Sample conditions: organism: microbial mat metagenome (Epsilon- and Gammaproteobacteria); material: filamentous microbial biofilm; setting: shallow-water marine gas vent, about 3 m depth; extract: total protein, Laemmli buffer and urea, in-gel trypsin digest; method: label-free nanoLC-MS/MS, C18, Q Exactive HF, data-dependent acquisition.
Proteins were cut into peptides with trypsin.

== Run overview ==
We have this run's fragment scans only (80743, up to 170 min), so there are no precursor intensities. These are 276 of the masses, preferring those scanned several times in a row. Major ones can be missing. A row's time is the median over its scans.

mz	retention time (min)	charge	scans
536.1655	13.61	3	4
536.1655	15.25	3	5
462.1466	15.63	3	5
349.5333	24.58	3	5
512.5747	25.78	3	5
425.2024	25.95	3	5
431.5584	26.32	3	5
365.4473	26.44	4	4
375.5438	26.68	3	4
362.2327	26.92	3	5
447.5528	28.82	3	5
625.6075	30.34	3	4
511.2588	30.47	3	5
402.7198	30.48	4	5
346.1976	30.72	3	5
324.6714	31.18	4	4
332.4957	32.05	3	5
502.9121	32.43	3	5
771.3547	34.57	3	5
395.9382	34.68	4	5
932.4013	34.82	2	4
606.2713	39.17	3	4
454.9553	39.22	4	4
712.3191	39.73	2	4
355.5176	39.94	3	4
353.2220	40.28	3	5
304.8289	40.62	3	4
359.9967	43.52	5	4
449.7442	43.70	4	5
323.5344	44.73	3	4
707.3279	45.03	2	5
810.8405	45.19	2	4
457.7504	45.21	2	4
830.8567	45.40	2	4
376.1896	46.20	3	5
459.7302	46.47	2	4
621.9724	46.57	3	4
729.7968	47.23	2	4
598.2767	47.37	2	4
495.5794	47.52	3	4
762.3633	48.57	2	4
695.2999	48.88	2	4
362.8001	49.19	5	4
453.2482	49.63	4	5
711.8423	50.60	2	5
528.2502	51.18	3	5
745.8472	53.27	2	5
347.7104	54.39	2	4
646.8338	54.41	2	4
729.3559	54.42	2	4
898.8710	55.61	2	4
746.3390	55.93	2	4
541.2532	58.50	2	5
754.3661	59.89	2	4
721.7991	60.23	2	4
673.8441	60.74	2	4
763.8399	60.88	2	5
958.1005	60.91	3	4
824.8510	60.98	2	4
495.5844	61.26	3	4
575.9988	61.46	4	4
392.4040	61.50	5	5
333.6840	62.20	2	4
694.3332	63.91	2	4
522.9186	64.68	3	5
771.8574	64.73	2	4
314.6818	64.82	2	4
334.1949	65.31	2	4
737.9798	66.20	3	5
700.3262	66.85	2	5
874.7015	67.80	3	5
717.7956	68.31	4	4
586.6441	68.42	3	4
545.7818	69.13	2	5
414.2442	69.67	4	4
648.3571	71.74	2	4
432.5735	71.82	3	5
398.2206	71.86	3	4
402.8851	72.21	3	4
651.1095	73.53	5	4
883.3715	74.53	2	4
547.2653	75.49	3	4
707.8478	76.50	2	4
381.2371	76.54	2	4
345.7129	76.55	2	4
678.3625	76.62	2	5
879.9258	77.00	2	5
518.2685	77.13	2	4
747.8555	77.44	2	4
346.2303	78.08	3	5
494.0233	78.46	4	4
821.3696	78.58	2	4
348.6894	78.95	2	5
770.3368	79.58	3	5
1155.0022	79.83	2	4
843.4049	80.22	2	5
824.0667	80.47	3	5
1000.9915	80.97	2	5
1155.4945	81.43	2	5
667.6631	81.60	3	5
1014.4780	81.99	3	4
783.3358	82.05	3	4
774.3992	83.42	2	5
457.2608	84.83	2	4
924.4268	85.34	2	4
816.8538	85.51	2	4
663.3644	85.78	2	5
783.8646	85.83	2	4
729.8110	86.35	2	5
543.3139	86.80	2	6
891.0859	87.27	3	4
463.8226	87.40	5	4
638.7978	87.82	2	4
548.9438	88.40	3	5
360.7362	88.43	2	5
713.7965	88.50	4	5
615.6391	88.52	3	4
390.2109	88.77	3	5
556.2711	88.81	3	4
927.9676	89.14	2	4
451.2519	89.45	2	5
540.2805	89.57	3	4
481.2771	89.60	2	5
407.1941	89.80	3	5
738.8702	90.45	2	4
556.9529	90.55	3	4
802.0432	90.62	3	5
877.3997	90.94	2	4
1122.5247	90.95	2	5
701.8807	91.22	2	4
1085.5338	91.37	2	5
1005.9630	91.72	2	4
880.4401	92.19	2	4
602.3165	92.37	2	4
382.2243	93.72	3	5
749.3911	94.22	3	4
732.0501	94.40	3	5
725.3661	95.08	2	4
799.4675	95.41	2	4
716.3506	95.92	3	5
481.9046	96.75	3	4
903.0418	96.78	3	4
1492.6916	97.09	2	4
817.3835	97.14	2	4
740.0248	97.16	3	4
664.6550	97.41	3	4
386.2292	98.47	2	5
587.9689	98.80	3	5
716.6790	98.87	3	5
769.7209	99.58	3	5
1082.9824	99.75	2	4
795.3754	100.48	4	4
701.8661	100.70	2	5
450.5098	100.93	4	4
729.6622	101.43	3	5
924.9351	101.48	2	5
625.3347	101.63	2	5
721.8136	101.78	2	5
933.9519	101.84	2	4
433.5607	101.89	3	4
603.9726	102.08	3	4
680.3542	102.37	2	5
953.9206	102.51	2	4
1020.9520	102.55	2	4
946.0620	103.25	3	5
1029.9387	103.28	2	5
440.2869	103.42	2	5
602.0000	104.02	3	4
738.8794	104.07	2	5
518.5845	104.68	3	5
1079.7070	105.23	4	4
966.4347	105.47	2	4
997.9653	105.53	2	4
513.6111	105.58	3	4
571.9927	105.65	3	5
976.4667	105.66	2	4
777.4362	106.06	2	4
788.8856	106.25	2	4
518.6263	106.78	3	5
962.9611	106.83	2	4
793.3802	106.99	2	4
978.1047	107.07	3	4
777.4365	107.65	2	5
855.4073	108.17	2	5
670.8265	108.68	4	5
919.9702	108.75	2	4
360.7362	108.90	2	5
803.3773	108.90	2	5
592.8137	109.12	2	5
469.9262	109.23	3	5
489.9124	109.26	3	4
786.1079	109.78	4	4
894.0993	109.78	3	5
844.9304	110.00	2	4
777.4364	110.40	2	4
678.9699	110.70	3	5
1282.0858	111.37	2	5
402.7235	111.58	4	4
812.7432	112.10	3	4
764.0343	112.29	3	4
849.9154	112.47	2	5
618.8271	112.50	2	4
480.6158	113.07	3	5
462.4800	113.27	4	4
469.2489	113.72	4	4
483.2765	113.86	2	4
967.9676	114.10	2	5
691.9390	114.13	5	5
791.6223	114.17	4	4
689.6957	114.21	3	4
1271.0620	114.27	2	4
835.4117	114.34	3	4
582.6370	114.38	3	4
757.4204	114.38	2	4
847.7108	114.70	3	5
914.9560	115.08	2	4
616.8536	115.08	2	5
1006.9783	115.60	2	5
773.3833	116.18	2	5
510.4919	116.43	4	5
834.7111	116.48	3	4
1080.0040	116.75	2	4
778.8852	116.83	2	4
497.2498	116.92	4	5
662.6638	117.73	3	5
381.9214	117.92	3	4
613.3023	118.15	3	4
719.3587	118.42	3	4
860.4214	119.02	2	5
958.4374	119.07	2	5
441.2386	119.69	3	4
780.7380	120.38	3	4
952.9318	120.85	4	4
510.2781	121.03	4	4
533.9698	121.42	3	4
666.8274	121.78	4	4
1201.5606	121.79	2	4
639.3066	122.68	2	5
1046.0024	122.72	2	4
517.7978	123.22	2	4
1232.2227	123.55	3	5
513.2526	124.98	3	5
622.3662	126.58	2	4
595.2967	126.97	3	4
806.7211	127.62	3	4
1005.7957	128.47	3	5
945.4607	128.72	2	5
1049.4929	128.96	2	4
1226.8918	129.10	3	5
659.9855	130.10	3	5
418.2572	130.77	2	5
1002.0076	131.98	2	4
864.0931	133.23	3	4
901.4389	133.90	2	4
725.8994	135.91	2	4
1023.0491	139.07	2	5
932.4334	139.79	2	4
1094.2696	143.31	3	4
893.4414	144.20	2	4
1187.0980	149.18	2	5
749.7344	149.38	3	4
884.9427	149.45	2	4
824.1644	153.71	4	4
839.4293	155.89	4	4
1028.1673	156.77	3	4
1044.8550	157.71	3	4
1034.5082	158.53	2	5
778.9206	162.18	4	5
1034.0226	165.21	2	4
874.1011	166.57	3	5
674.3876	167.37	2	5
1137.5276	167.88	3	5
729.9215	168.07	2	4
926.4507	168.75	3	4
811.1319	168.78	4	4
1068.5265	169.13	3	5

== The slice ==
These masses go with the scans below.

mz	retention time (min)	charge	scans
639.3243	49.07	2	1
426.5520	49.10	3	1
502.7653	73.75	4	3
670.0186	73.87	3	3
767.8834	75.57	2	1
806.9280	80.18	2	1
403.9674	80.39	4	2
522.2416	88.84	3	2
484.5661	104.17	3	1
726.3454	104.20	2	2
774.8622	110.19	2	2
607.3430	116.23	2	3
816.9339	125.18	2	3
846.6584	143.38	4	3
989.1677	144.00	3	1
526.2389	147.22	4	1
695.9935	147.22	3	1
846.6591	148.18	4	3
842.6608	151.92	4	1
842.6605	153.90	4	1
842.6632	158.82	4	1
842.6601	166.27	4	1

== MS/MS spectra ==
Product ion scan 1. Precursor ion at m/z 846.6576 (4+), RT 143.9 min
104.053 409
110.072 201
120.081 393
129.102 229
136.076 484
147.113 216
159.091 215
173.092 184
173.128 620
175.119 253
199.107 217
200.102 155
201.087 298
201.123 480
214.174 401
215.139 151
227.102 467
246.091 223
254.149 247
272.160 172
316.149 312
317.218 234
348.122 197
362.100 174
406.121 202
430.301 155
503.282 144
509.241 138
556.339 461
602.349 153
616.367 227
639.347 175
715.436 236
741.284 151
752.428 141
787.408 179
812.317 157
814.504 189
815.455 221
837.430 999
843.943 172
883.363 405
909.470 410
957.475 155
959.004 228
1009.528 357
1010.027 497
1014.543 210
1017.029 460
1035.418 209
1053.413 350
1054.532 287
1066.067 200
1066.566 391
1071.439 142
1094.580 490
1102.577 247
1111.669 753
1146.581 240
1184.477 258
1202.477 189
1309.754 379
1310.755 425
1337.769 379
Proposed peptide: AEM[Oxidation]MQVM[Oxidation]DDIGLTVMLGHHEVAQAQGEIGIK (0.65); alternatively AEM[Oxidation]M[Oxidation]QVMDDIGLTVMLGHHEVAQAQGEIGIK (0.30)
The peaks do not settle the modification site.
Interpreted peaks (first sequence):
Imm-M: 104.05
Imm-H: 110.07
y1-H2O: 129.10
y1: 147.11
a2: 173.09
b2: 201.09
internal GLT-H2O: 254.15
internal GLT: 272.16
y3: 317.22
b3: 348.12
y4: 430.30
y6: 616.37
y15^2+: 787.41
y8: 815.46
y16^2+: 843.94
y17^2+: 909.47
y18^2+: 959.00
y19^2+: 1009.53
y19^2+ iso1: 1010.03
y20^2+: 1066.07
y20^2+ iso1: 1066.57
y21^2+: 1094.58

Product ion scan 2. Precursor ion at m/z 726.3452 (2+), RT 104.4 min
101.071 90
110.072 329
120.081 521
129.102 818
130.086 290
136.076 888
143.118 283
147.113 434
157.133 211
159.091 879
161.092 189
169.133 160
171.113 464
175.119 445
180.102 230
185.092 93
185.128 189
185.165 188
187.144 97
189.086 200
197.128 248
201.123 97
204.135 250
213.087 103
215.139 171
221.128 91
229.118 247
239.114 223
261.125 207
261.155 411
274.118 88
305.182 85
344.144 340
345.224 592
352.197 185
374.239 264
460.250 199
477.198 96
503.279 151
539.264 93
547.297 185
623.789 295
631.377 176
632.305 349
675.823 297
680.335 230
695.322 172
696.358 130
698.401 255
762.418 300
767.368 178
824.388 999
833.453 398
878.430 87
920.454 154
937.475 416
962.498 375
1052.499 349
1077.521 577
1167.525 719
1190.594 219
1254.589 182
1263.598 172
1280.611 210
Proposed peptide: no peptide assigned

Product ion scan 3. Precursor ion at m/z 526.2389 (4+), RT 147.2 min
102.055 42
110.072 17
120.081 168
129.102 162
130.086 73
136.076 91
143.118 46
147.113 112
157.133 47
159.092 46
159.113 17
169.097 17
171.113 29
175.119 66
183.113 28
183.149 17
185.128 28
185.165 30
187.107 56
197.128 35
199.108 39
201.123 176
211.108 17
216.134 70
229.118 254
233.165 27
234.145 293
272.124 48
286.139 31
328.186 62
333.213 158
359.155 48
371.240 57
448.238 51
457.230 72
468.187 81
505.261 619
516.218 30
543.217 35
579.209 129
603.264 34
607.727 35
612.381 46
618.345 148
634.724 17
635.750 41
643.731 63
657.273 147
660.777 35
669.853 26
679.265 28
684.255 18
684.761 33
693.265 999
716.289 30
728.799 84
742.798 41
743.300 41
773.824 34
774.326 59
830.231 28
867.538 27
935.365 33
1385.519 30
Proposed peptide: VEVEVPEDYMGDVIGDVAK + a calcium ion in place of two protons (+37.947 Da) (site open) (0.40)
Interpreted peaks:
Imm-E: 102.06
y1-H2O: 129.10
y1-NH3: 130.09
Imm-Y: 136.08
y1: 147.11
y3^2+: 159.11
a2: 201.12
b2-H2O: 211.11
b2: 229.12
b3: 328.19
b4: 457.23
y13-H2O^2+: 716.29
y14^2+: 773.82
y14^2+ iso1: 774.33
b8: 935.37

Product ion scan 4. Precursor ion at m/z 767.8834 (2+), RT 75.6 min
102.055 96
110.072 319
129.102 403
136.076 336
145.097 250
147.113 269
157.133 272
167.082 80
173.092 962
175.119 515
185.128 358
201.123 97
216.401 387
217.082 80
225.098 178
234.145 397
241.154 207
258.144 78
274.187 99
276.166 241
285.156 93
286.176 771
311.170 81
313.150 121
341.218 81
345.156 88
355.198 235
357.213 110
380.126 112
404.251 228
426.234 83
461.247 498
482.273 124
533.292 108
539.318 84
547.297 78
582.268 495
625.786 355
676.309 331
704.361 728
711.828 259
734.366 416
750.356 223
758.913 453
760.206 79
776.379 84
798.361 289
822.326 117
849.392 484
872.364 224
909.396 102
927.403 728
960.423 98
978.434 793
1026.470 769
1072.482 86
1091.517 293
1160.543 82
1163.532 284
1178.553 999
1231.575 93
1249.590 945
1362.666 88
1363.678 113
Proposed peptide: no confident match

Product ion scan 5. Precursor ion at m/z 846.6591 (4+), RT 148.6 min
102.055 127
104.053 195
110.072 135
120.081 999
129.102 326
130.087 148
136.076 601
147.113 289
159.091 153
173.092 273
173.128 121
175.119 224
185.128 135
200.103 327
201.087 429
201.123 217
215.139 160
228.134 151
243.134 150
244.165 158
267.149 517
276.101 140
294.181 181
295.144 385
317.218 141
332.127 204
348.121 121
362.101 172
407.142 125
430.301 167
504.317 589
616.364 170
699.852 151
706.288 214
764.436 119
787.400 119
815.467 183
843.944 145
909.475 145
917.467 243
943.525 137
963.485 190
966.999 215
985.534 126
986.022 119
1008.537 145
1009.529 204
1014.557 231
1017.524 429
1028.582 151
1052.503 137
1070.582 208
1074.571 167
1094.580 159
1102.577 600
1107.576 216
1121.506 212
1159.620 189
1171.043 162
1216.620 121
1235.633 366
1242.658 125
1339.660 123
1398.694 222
Proposed peptide: AEMM[Oxidation]QVMDDIGLTVM[Oxidation]LGHHEVAQAQGEIGIK (0.55); alternatively AEM[Oxidation]MQVMDDIGLTVM[Oxidation]LGHHEVAQAQGEIGIK (0.40)
The peaks do not settle the modification site.
Interpreted peaks (first sequence):
Imm-E: 102.06
Imm-M: 104.05
Imm-H: 110.07
y1-H2O: 129.10
y1-NH3: 130.09
y1: 147.11
a2: 173.09
b2: 201.09
y3: 317.22
b3: 332.13
internal MDD: 362.10
internal MM[Oxidation]Q: 407.14
y4: 430.30
y6: 616.36
b6: 706.29
y15^2+: 787.40
y8: 815.47
y16^2+: 843.94
y17^2+: 917.47
y9: 943.53
y18^2+: 967.00
y10: 1014.56
y19^2+: 1017.52
y21-CH4SO^2+: 1070.58
y21^2+: 1102.58
y23^2+: 1216.62
y12: 1242.66
y25^2+: 1339.66

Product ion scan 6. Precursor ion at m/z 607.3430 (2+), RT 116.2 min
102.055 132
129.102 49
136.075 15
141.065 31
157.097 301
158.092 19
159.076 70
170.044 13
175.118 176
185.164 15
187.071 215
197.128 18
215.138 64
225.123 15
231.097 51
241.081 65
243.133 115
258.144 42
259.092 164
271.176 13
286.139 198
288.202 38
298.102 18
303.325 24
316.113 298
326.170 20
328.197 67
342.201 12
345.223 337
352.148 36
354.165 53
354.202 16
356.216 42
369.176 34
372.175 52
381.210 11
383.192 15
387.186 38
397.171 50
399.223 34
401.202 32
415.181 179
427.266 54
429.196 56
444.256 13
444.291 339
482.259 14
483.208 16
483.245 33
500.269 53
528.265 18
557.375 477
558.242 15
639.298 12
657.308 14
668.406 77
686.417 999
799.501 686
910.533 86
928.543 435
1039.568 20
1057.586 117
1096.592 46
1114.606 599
Proposed peptide: VGEEIEIVGIR (0.85); alternatively VGEELEIVGIR (0.15)
I/L variants: identical fragment masses.
Interpreted peaks (first sequence):
Imm-E: 102.06
a2: 129.10
b2: 157.10
y1-NH3: 158.09
internal GE-CO: 159.08
y1: 175.12
internal GE: 187.07
internal EI-CO: 215.14
internal EI-H2O: 225.12
internal EE-CO: 231.10
internal EE-H2O: 241.08
internal EI: 243.13
a3: 258.14
internal EE: 259.09
y2-NH3: 271.18
b3: 286.14
y2: 288.20
internal GEE-H2O: 298.10
internal GEE: 316.11
y3-NH3: 328.20
internal EIV: 342.20
y3: 345.22
internal EEI-H2O: 354.17
internal IEI: 356.22
internal EEI: 372.18
a4: 387.19
b4-H2O: 397.17
internal EIVG: 399.22
b4: 415.18
y4-NH3: 427.27
internal GEEI: 429.20
y4: 444.29
a5: 500.27
b5: 528.27
y5: 557.38
b6-H2O: 639.30
b6: 657.31
y6-H2O: 668.41
y6: 686.42
y7: 799.50
y8-H2O: 910.53
y8: 928.54
b10: 1039.57
y9: 1057.59
y10-H2O: 1096.59
y10: 1114.61

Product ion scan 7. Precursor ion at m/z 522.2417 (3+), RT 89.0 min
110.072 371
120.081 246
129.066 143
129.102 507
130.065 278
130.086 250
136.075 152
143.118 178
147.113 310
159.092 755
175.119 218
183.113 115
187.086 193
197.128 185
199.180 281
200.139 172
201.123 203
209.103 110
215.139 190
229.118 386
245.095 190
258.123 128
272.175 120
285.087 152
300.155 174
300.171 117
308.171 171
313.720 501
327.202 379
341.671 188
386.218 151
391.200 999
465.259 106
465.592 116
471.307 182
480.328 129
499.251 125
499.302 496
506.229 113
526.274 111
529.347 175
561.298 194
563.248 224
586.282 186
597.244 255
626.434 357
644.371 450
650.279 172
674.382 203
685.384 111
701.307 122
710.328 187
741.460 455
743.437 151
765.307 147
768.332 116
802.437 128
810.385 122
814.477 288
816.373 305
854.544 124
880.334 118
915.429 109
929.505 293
Proposed peptide: KAWIWDDSGDPM[Oxidation]K (0.99)
Interpreted peaks:
y1-H2O: 129.10
y1-NH3: 130.09
y1: 147.11
Imm-W: 159.09
b2-NH3: 183.11
b2: 200.14
y3-CH4SO: 327.20
b3: 386.22
y3: 391.20
a4: 471.31
y5-CH4SO: 499.25
b4: 499.30
y4: 506.23
y5: 563.25
y6-CH4SO: 586.28
y6: 650.28
b5: 685.38
y7-CH4SO: 701.31
y7: 765.31
y8: 880.33
b7: 915.43

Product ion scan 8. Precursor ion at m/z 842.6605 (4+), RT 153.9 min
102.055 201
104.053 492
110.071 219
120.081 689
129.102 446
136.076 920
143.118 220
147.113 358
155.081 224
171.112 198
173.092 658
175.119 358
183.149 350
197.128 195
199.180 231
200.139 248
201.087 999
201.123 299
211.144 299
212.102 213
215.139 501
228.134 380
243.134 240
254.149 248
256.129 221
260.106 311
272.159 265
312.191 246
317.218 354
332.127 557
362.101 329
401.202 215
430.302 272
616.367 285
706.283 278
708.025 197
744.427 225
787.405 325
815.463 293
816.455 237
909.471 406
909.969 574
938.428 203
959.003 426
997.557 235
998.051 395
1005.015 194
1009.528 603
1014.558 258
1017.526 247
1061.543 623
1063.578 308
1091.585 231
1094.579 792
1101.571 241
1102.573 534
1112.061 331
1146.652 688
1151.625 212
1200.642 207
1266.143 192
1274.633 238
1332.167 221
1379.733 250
Proposed peptide: AEMM[Oxidation]QVMDDIGLTVMLGHHEVAQAQGEIGIK (0.70); alternatively AEMMQVM[Oxidation]DDIGLTVMLGHHEVAQAQGEIGIK (0.30)
The peaks do not settle the modification site.
Interpreted peaks (first sequence):
Imm-E: 102.06
Imm-M: 104.05
Imm-H: 110.07
y1-H2O: 129.10
y1: 147.11
a2: 173.09
b2: 201.09
internal GLT-H2O: 254.15
internal GLT: 272.16
y3: 317.22
b3: 332.13
internal MDD: 362.10
y4: 430.30
y6: 616.37
b6: 706.28
y7: 744.43
y15^2+: 787.41
y8: 815.46
y17^2+: 909.47
y17^2+ iso1: 909.97
y18^2+: 959.00
y19^2+: 1009.53
y10: 1014.56
y21^2+: 1094.58
y24^2+: 1266.14
y13: 1379.73

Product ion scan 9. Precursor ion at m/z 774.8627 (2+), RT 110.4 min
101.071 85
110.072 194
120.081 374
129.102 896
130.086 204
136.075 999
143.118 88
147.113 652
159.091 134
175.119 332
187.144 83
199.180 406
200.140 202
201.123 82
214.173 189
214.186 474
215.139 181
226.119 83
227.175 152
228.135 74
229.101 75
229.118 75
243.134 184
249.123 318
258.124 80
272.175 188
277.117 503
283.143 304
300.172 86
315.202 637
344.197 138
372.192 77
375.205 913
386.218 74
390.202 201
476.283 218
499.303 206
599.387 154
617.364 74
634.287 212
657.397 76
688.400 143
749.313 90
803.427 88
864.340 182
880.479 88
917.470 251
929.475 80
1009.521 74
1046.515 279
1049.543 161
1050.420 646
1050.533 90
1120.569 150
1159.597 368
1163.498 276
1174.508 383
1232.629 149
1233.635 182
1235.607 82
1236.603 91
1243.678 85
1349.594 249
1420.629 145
Against scan 7, the neutral mass is about 15.99 Da lighter. The peaks in common include that scan's b2, b3, b4 and y1. Shifted by that mass: that scan's y3 to 375.21, y6 to 634.29, y7 to 749.31, y8 to 864.34.
Proposed peptide: KAWIWDDSGDPMK (0.99)
Interpreted peaks:
y1-H2O: 129.10
y1-NH3: 130.09
y1: 147.11
Imm-W: 159.09
b2: 200.14
y3: 375.21
b3: 386.22
b4: 499.30
y6: 634.29
y7: 749.31
y8: 864.34
y9: 1050.42
y10: 1163.50
b10: 1174.51
y11: 1349.59
y12: 1420.63

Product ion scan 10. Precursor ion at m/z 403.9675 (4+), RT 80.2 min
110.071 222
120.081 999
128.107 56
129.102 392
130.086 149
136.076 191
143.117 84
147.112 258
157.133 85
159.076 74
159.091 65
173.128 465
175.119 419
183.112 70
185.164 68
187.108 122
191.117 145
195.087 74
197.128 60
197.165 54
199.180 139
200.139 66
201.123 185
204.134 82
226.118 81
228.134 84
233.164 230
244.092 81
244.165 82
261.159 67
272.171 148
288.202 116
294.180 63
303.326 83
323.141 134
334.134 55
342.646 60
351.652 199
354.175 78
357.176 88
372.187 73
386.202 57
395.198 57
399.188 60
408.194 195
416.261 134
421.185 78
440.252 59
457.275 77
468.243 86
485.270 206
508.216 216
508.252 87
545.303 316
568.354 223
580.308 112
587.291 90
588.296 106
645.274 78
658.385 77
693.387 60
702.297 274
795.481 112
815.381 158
Proposed peptide: KNEIISIIGHSGC[Carbamidomethyl]GK (0.99)
Interpreted peaks:
Imm-H: 110.07
y1-H2O: 129.10
y1-NH3: 130.09
y1: 147.11
y2-NH3: 187.11
y2: 204.13
b2-NH3: 226.12
y6^2+: 323.14
y7-H2O^2+: 342.65
y7^2+: 351.65
b3-H2O: 354.18
internal NEI: 357.18
b3: 372.19
y8-H2O^2+: 399.19
y8^2+: 408.19
y4: 421.19
a4: 457.28
b4-NH3: 468.24
b4: 485.27
y5: 508.22
y10^2+: 508.25
y6: 645.27
y7: 702.30
y8: 815.38

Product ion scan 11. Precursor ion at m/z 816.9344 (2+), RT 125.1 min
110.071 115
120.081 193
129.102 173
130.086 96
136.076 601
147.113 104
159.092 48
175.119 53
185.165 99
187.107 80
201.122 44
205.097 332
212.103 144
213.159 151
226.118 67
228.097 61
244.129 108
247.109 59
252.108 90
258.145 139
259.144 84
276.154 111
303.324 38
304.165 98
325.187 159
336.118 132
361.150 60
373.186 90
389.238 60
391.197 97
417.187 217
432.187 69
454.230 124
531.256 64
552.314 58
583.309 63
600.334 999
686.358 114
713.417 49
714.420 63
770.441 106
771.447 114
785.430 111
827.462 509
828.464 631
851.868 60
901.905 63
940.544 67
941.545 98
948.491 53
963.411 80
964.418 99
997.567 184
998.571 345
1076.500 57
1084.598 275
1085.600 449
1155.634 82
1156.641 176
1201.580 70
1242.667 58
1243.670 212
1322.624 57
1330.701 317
Proposed peptide: FGVSSASGIGGLPNIEK (0.99)
Interpreted peaks:
Imm-F: 120.08
y1-H2O: 129.10
y1-NH3: 130.09
y1: 147.11
b2: 205.10
internal GVS-H2O: 226.12
internal GVS: 244.13
y2-H2O: 258.15
y2: 276.15
b3: 304.17
internal LPN: 325.19
b4-H2O: 373.19
y3: 389.24
b4: 391.20
internal PNIE: 454.23
b6-H2O: 531.26
y5-NH3: 583.31
y5: 600.33
y6: 713.42
y7: 770.44
y8: 827.46
y9: 940.54
y10: 997.57
y11: 1084.60
y12: 1155.63
y13: 1242.67

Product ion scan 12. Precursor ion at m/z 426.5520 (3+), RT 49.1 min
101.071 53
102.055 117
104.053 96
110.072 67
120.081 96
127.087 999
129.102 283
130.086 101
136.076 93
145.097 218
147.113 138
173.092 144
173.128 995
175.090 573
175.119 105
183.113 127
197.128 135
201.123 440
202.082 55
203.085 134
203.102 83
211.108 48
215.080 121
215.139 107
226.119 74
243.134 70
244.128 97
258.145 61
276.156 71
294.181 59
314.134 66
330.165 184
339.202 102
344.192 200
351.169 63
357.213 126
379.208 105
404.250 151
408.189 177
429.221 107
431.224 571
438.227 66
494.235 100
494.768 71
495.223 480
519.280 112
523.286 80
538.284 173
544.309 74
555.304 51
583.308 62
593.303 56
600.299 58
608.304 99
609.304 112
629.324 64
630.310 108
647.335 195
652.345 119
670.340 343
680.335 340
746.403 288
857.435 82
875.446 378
Proposed peptide: AMSLEVQDKEK (0.99)
Interpreted peaks:
Imm-Q: 101.07
Imm-E: 102.06
Imm-M: 104.05
y1-H2O: 129.10
y1-NH3: 130.09
y1: 147.11
a2: 175.09
b2: 203.09
y2-H2O: 258.15
y2: 276.16
internal SLE: 330.17
y3: 404.25
y7-H2O^2+: 429.22
y7^2+: 438.23
y8^2+: 494.77
y4: 519.28
y9^2+: 538.28
y5-H2O: 629.32
y5-NH3: 630.31
y5: 647.34
y6: 746.40
y7-H2O: 857.44
y7: 875.45

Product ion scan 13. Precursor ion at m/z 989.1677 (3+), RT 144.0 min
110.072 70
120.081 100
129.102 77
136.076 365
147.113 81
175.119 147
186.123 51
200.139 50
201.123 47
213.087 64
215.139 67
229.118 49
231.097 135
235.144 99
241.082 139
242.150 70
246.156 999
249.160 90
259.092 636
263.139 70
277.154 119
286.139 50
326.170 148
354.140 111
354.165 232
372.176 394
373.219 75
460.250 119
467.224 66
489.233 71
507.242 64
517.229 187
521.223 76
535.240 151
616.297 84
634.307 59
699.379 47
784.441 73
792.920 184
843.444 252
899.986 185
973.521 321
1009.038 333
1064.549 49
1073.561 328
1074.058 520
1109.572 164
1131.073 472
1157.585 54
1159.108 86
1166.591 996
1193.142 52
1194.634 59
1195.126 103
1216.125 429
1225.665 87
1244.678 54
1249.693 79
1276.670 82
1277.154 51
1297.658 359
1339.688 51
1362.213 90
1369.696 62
Proposed peptide: unidentified

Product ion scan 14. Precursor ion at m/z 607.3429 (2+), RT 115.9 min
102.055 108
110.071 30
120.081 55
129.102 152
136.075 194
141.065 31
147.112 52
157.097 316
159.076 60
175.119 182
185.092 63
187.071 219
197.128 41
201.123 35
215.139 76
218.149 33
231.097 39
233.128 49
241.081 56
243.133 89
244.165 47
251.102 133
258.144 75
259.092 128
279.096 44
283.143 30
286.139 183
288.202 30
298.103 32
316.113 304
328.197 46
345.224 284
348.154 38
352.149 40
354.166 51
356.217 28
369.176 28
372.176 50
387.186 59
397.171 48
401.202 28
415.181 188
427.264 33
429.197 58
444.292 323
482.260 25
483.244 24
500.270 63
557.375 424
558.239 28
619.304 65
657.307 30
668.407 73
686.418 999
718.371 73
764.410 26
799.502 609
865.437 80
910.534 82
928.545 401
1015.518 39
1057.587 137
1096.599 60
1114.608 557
Same precursor as scan 6 and at about the same time. Recurring here: that scan's y3, y4, y5, y6, y7, y8, y9 and y10.
Proposed peptide: VGEEIEIVGIR (0.85); alternatively VGEELEIVGIR (0.15)
I/L variants: identical fragment masses.
Interpreted peaks (first sequence):
Imm-E: 102.06
a2: 129.10
b2: 157.10
internal GE-CO: 159.08
y1: 175.12
internal GE: 187.07
internal EI-CO: 215.14
internal EE-CO: 231.10
internal EE-H2O: 241.08
internal EI: 243.13
a3: 258.14
internal EE: 259.09
b3: 286.14
y2: 288.20
internal GEE-H2O: 298.10
internal GEE: 316.11
y3-NH3: 328.20
y3: 345.22
internal EEI-H2O: 354.17
internal IEI: 356.22
internal EEI: 372.18
a4: 387.19
b4-H2O: 397.17
b4: 415.18
y4-NH3: 427.26
internal GEEI: 429.20
y4: 444.29
y5: 557.38
b6: 657.31
y6-H2O: 668.41
y6: 686.42
y7: 799.50
y8-H2O: 910.53
y8: 928.55
y9: 1057.59
y10-H2O: 1096.60
y10: 1114.61

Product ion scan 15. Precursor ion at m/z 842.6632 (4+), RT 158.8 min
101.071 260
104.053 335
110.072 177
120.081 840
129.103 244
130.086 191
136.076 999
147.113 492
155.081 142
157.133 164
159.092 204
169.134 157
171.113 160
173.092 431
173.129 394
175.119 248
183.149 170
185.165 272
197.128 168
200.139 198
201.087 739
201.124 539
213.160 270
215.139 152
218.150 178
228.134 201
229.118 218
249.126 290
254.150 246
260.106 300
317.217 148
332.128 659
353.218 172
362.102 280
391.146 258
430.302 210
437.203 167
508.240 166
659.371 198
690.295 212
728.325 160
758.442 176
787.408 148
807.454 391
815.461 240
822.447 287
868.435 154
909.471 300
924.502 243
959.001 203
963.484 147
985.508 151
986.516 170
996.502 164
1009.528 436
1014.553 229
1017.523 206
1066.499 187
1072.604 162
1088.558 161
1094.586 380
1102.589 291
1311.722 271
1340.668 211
Proposed peptide: AEMMQVM[Oxidation]DDIGLTVMLGHHEVAQAQGEIGIK (0.90)
Interpreted peaks:
Imm-Q: 101.07
Imm-M: 104.05
Imm-H: 110.07
y1-H2O: 129.10
y1-NH3: 130.09
y1: 147.11
a2: 173.09
b2: 201.09
y3: 317.22
b3: 332.13
internal MMQ: 391.15
y4: 430.30
b6: 690.30
y15^2+: 787.41
y8: 815.46
y17^2+: 909.47
y18^2+: 959.00
y19^2+: 1009.53
y10: 1014.55
y21^2+: 1094.59

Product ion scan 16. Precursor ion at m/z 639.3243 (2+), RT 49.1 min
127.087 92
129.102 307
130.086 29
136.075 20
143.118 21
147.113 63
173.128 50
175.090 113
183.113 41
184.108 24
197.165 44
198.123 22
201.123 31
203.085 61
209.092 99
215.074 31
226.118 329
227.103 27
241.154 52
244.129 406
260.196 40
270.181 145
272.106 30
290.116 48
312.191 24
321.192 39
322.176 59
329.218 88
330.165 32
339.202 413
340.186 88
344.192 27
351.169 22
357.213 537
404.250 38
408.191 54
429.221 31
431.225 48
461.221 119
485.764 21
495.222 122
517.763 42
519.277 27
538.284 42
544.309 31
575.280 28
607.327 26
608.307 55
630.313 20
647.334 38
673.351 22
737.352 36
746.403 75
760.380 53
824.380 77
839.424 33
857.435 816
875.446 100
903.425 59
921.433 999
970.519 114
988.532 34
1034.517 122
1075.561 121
The same neutral mass as scan 12, at another charge and at about the same time. The peaks in common include scan 12's b2, y1, y3, y4, y5, y6, y7 and y9^2+.
Proposed peptide: AMSLEVQDKEK (0.99)
Interpreted peaks:
y1-H2O: 129.10
y1-NH3: 130.09
y1: 147.11
a2: 175.09
b2: 203.09
b3-H2O: 272.11
b3: 290.12
internal SLE: 330.17
y3: 404.25
y7-H2O^2+: 429.22
y8-H2O^2+: 485.76
y4: 519.28
y9^2+: 538.28
prec-H2O^2+: 630.31
y5: 647.33
y6: 746.40
y7-H2O: 857.44
y7: 875.45
y8-H2O: 970.52
y8: 988.53
y9: 1075.56

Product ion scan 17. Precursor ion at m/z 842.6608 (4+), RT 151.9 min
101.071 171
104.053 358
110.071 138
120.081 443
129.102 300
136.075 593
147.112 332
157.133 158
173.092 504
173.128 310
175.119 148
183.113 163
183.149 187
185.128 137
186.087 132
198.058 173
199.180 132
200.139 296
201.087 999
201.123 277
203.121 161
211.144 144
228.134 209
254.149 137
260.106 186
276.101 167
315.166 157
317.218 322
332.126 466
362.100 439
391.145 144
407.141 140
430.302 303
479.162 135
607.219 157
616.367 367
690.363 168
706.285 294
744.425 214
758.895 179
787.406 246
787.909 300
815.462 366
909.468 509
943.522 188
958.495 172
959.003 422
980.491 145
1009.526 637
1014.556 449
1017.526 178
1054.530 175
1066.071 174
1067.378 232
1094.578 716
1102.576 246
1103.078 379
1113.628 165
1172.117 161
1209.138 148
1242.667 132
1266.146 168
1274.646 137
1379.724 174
The same precursor as scan 15, but 7 min earlier. A modification may sit on another residue here, which would move the fragments between the two sites. The peaks in common include scan 15's y4, y8, y10, y15^2+, y17^2+, y18^2+, y19^2+ and y21^2+.
Proposed peptide: AEMM[Oxidation]QVMDDIGLTVMLGHHEVAQAQGEIGIK (0.95)
Interpreted peaks:
Imm-Q: 101.07
Imm-M: 104.05
Imm-H: 110.07
y1-H2O: 129.10
y1: 147.11
a2: 173.09
internal TV-CO: 173.13
internal TV-H2O: 183.11
internal QG: 186.09
internal QV-CO: 200.14
b2: 201.09
internal TV: 201.12
internal QV: 228.13
internal M[Oxidation]Q: 276.10
y3: 317.22
b3: 332.13
internal MDD: 362.10
internal MM[Oxidation]Q: 407.14
y4: 430.30
b4: 479.16
b5: 607.22
y6: 616.37
y13^2+: 690.36
b6: 706.29
y7: 744.43
y14^2+: 758.90
y15^2+: 787.41
y15^2+ iso1: 787.91
y8: 815.46
y17^2+: 909.47
y9: 943.52
y18^2+: 959.00
y19^2+: 1009.53
y10: 1014.56
y20^2+: 1066.07
b9: 1067.38
y21^2+: 1094.58
y11: 1113.63
y12: 1242.67
y24^2+: 1266.15
y13: 1379.72

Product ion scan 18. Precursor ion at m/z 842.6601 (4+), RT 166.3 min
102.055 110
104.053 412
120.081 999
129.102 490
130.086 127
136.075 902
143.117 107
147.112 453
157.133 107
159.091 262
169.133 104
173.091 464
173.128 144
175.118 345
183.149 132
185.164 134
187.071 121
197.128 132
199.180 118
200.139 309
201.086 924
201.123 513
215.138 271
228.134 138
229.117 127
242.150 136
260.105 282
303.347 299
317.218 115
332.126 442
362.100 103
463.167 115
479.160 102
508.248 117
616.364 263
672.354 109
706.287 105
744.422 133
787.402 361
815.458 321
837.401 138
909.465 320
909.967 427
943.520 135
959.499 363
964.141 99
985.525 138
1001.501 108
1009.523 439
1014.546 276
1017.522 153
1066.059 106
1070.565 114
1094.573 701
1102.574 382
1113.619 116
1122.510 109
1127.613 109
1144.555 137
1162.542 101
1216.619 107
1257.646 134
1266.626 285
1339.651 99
The same precursor as scan 17, but 14 min later. Shared peaks include that scan's y9, y10, y11, y15^2+, y17^2+, y19^2+, y20^2+ and y21^2+.
Proposed peptide: AEMM[Oxidation]QVMDDIGLTVMLGHHEVAQAQGEIGIK (0.65); alternatively AEMMQVM[Oxidation]DDIGLTVMLGHHEVAQAQGEIGIK (0.30)
The peaks do not settle the modification site.
Interpreted peaks (first sequence):
Imm-E: 102.06
Imm-M: 104.05
y1-H2O: 129.10
y1-NH3: 130.09
y1: 147.11
a2: 173.09
internal TV-CO: 173.13
internal GE: 187.07
internal LT-H2O: 197.13
internal QV-CO: 200.14
b2: 201.09
internal TV: 201.12
internal LT: 215.14
internal QV: 228.13
internal DI: 229.12
y3: 317.22
b3: 332.13
internal MDD: 362.10
b4: 479.16
y6: 616.36
b6: 706.29
y7: 744.42
y15^2+: 787.40
y8: 815.46
y17^2+: 909.47
y17^2+ iso1: 909.97
y9: 943.52
y19^2+: 1009.52
y10: 1014.55
y20^2+: 1066.06
y21^2+: 1094.57
y11: 1113.62

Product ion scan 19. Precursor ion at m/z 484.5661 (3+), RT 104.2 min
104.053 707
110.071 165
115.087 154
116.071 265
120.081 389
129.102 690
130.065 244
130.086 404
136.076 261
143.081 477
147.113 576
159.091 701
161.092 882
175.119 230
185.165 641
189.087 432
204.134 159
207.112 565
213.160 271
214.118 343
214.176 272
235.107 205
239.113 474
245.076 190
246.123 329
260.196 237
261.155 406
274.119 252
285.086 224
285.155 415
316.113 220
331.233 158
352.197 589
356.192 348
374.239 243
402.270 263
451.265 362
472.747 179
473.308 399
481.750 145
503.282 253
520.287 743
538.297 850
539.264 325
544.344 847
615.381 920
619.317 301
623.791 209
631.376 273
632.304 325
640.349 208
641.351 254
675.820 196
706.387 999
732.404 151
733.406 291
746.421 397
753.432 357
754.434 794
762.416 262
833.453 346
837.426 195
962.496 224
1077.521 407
Proposed peptide: unassigned

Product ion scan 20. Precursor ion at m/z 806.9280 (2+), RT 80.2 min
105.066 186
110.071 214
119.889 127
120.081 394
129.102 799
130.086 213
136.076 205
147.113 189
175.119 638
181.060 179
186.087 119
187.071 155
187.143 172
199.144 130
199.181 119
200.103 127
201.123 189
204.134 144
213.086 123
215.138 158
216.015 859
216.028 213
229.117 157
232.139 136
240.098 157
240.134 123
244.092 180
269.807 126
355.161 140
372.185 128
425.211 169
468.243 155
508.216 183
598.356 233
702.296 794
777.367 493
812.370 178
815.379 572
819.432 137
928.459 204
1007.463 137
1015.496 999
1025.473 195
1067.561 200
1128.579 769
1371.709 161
Same neutral mass as scan 10, at another charge and at about the same time. The peaks in common include scan 10's b3, y1, y2, y5, y7 and y8.
Proposed peptide: KNEIISIIGHSGC[Carbamidomethyl]GK (0.99)
Interpreted peaks:
Imm-H: 110.07
y1-H2O: 129.10
y1-NH3: 130.09
y1: 147.11
y2: 204.13
b3-NH3: 355.16
b3: 372.19
b4-NH3: 468.24
y5: 508.22
b5: 598.36
y7: 702.30
y8: 815.38
y9: 928.46
y10: 1015.50
y11: 1128.58

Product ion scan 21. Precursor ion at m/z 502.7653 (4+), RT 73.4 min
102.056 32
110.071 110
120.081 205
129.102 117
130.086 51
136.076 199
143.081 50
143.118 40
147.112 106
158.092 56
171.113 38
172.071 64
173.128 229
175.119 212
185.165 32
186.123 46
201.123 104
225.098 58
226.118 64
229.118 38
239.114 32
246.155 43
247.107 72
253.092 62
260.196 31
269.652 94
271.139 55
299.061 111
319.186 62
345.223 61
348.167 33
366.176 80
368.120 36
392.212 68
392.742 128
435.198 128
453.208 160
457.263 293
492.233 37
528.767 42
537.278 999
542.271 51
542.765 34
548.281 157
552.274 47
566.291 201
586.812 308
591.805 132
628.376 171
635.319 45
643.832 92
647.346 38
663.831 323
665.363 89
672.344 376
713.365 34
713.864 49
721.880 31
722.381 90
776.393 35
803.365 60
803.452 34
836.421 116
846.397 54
Proposed peptide: IDHSLVGNVC[Carbamidomethyl]ERPSVVAR (0.99)
Interpreted peaks:
Imm-E: 102.06
Imm-H: 110.07
internal VA-CO: 143.12
y1-NH3: 158.09
internal VA: 171.11
internal GN: 172.07
y1: 175.12
a2: 201.12
internal HS: 225.10
b2: 229.12
y2: 246.16
internal DH: 253.09
internal VGN: 271.14
y3: 345.22
b3-H2O: 348.17
b3: 366.18
y7^2+: 392.74
b4-H2O: 435.20
b4: 453.21
y8^2+: 457.26
y9-NH3^2+: 528.77
y9^2+: 537.28
b5-H2O: 548.28
b5: 566.29
y10^2+: 586.81
y6: 628.38
y11-NH3^2+: 635.32
y11^2+: 643.83
b6-H2O: 647.35
y12-NH3^2+: 663.83
b6: 665.36
y12^2+: 672.34
y13-NH3^2+: 713.37
y13-NH3^2+ iso1: 713.86
y13^2+: 721.88
b7: 722.38
b8: 836.42

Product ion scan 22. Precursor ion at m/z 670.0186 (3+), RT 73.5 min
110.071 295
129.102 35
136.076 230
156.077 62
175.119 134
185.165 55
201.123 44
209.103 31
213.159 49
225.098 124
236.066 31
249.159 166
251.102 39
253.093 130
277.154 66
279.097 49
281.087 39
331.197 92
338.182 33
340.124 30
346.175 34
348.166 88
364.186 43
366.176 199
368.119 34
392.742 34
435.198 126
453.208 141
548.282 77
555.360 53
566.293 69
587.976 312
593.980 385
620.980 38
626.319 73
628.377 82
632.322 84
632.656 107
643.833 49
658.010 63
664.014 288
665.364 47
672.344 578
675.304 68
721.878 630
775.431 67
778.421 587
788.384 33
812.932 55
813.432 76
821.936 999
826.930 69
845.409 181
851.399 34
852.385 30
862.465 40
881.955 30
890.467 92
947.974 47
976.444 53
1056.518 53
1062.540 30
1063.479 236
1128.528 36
The same neutral mass as scan 21, in a different charge state and at about the same time. Shared peaks include scan 21's b5, b6, y1, y6, y7^2+, y11^2+, y12^2+ and y13^2+.
Proposed peptide: IDHSLVGNVC[Carbamidomethyl]ERPSVVAR (0.99)
Interpreted peaks:
Imm-H: 110.07
y1: 175.12
internal LV-CO: 185.17
a2: 201.12
internal LV: 213.16
internal HS: 225.10
internal DH: 253.09
a3: 338.18
internal DHS: 340.12
b3-H2O: 348.17
b3: 366.18
y7^2+: 392.74
b4-H2O: 435.20
b4: 453.21
b5-H2O: 548.28
b5: 566.29
y16^3+: 593.98
y6: 628.38
y17^3+: 632.32
y17^3+ iso1: 632.66
y11^2+: 643.83
prec-H2O^3+: 664.01
b6: 665.36
y12^2+: 672.34
y13^2+: 721.88
y14^2+: 778.42
y15-H2O^2+: 812.93
y15-H2O^2+ iso1: 813.43
y15^2+: 821.94
b16^2+: 881.96
y16^2+: 890.47
y17^2+: 947.97
y9-NH3: 1056.52

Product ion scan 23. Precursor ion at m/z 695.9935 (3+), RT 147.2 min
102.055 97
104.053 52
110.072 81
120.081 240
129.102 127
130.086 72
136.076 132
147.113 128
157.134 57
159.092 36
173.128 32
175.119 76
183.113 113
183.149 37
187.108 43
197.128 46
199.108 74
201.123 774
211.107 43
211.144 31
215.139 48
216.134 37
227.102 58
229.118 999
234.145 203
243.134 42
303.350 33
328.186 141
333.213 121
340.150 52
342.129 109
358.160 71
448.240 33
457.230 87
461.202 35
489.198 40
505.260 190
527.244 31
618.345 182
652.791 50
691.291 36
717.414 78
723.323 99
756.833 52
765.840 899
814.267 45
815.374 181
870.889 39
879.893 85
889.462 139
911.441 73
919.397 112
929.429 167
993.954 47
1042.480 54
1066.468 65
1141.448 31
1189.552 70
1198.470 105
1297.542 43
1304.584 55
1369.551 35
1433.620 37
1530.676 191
Proposed peptide: VEVEVPEDYMGDVIGDVAK + a sodium ion in place of a proton (+21.982 Da) (site open) (0.90)
Interpreted peaks:
Imm-E: 102.06
Imm-M: 104.05
y1-H2O: 129.10
y1-NH3: 130.09
Imm-Y: 136.08
y1: 147.11
internal VP: 197.13
internal PE-CO: 199.11
a2: 201.12
b2-H2O: 211.11
internal PE: 227.10
b2: 229.12
b3: 328.19
internal EVE-H2O: 340.15
internal PED: 342.13
internal EVE: 358.16
b4: 457.23
y12^2+: 652.79
y14-H2O^2+: 756.83
y14^2+: 765.84
y15^2+: 815.37
y16-H2O^2+: 870.89
y16^2+: 879.89
y17^2+: 929.43
y18^2+: 993.95
b9-H2O: 1042.48
y11: 1189.55
y12: 1304.58
y13: 1433.62
y14: 1530.68

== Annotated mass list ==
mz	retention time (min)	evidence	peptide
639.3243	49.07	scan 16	AMSLEVQDKEK
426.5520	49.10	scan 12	AMSLEVQDKEK
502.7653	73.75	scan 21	IDHSLVGNVC[Carbamidomethyl]ERPSVVAR
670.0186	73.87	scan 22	IDHSLVGNVC[Carbamidomethyl]ERPSVVAR
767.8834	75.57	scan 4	unassigned
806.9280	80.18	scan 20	KNEIISIIGHSGC[Carbamidomethyl]GK
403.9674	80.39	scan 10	KNEIISIIGHSGC[Carbamidomethyl]GK
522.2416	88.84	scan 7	KAWIWDDSGDPM[Oxidation]K
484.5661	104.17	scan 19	unassigned
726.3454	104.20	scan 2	unassigned
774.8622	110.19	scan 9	KAWIWDDSGDPMK
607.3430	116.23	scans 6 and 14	VGEEIEIVGIR
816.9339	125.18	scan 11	FGVSSASGIGGLPNIEK
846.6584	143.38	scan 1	AEM[Oxidation]MQVM[Oxidation]DDIGLTVMLGHHEVAQAQGEIGIK (site uncertain)
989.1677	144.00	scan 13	unassigned
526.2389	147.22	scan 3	VEVEVPEDYMGDVIGDVAK with a calcium ion in place of two protons (+37.947 Da); the site is not settled (only a guess)
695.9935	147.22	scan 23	VEVEVPEDYMGDVIGDVAK with a sodium ion in place of a proton (+21.982 Da) (unlocalised)
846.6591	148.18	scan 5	AEMM[Oxidation]QVMDDIGLTVM[Oxidation]LGHHEVAQAQGEIGIK (site uncertain)
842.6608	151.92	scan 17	AEMM[Oxidation]QVMDDIGLTVMLGHHEVAQAQGEIGIK
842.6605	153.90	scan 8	AEMM[Oxidation]QVMDDIGLTVMLGHHEVAQAQGEIGIK (site uncertain)
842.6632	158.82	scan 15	AEMMQVM[Oxidation]DDIGLTVMLGHHEVAQAQGEIGIK
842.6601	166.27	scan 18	AEMM[Oxidation]QVMDDIGLTVMLGHHEVAQAQGEIGIK (site uncertain)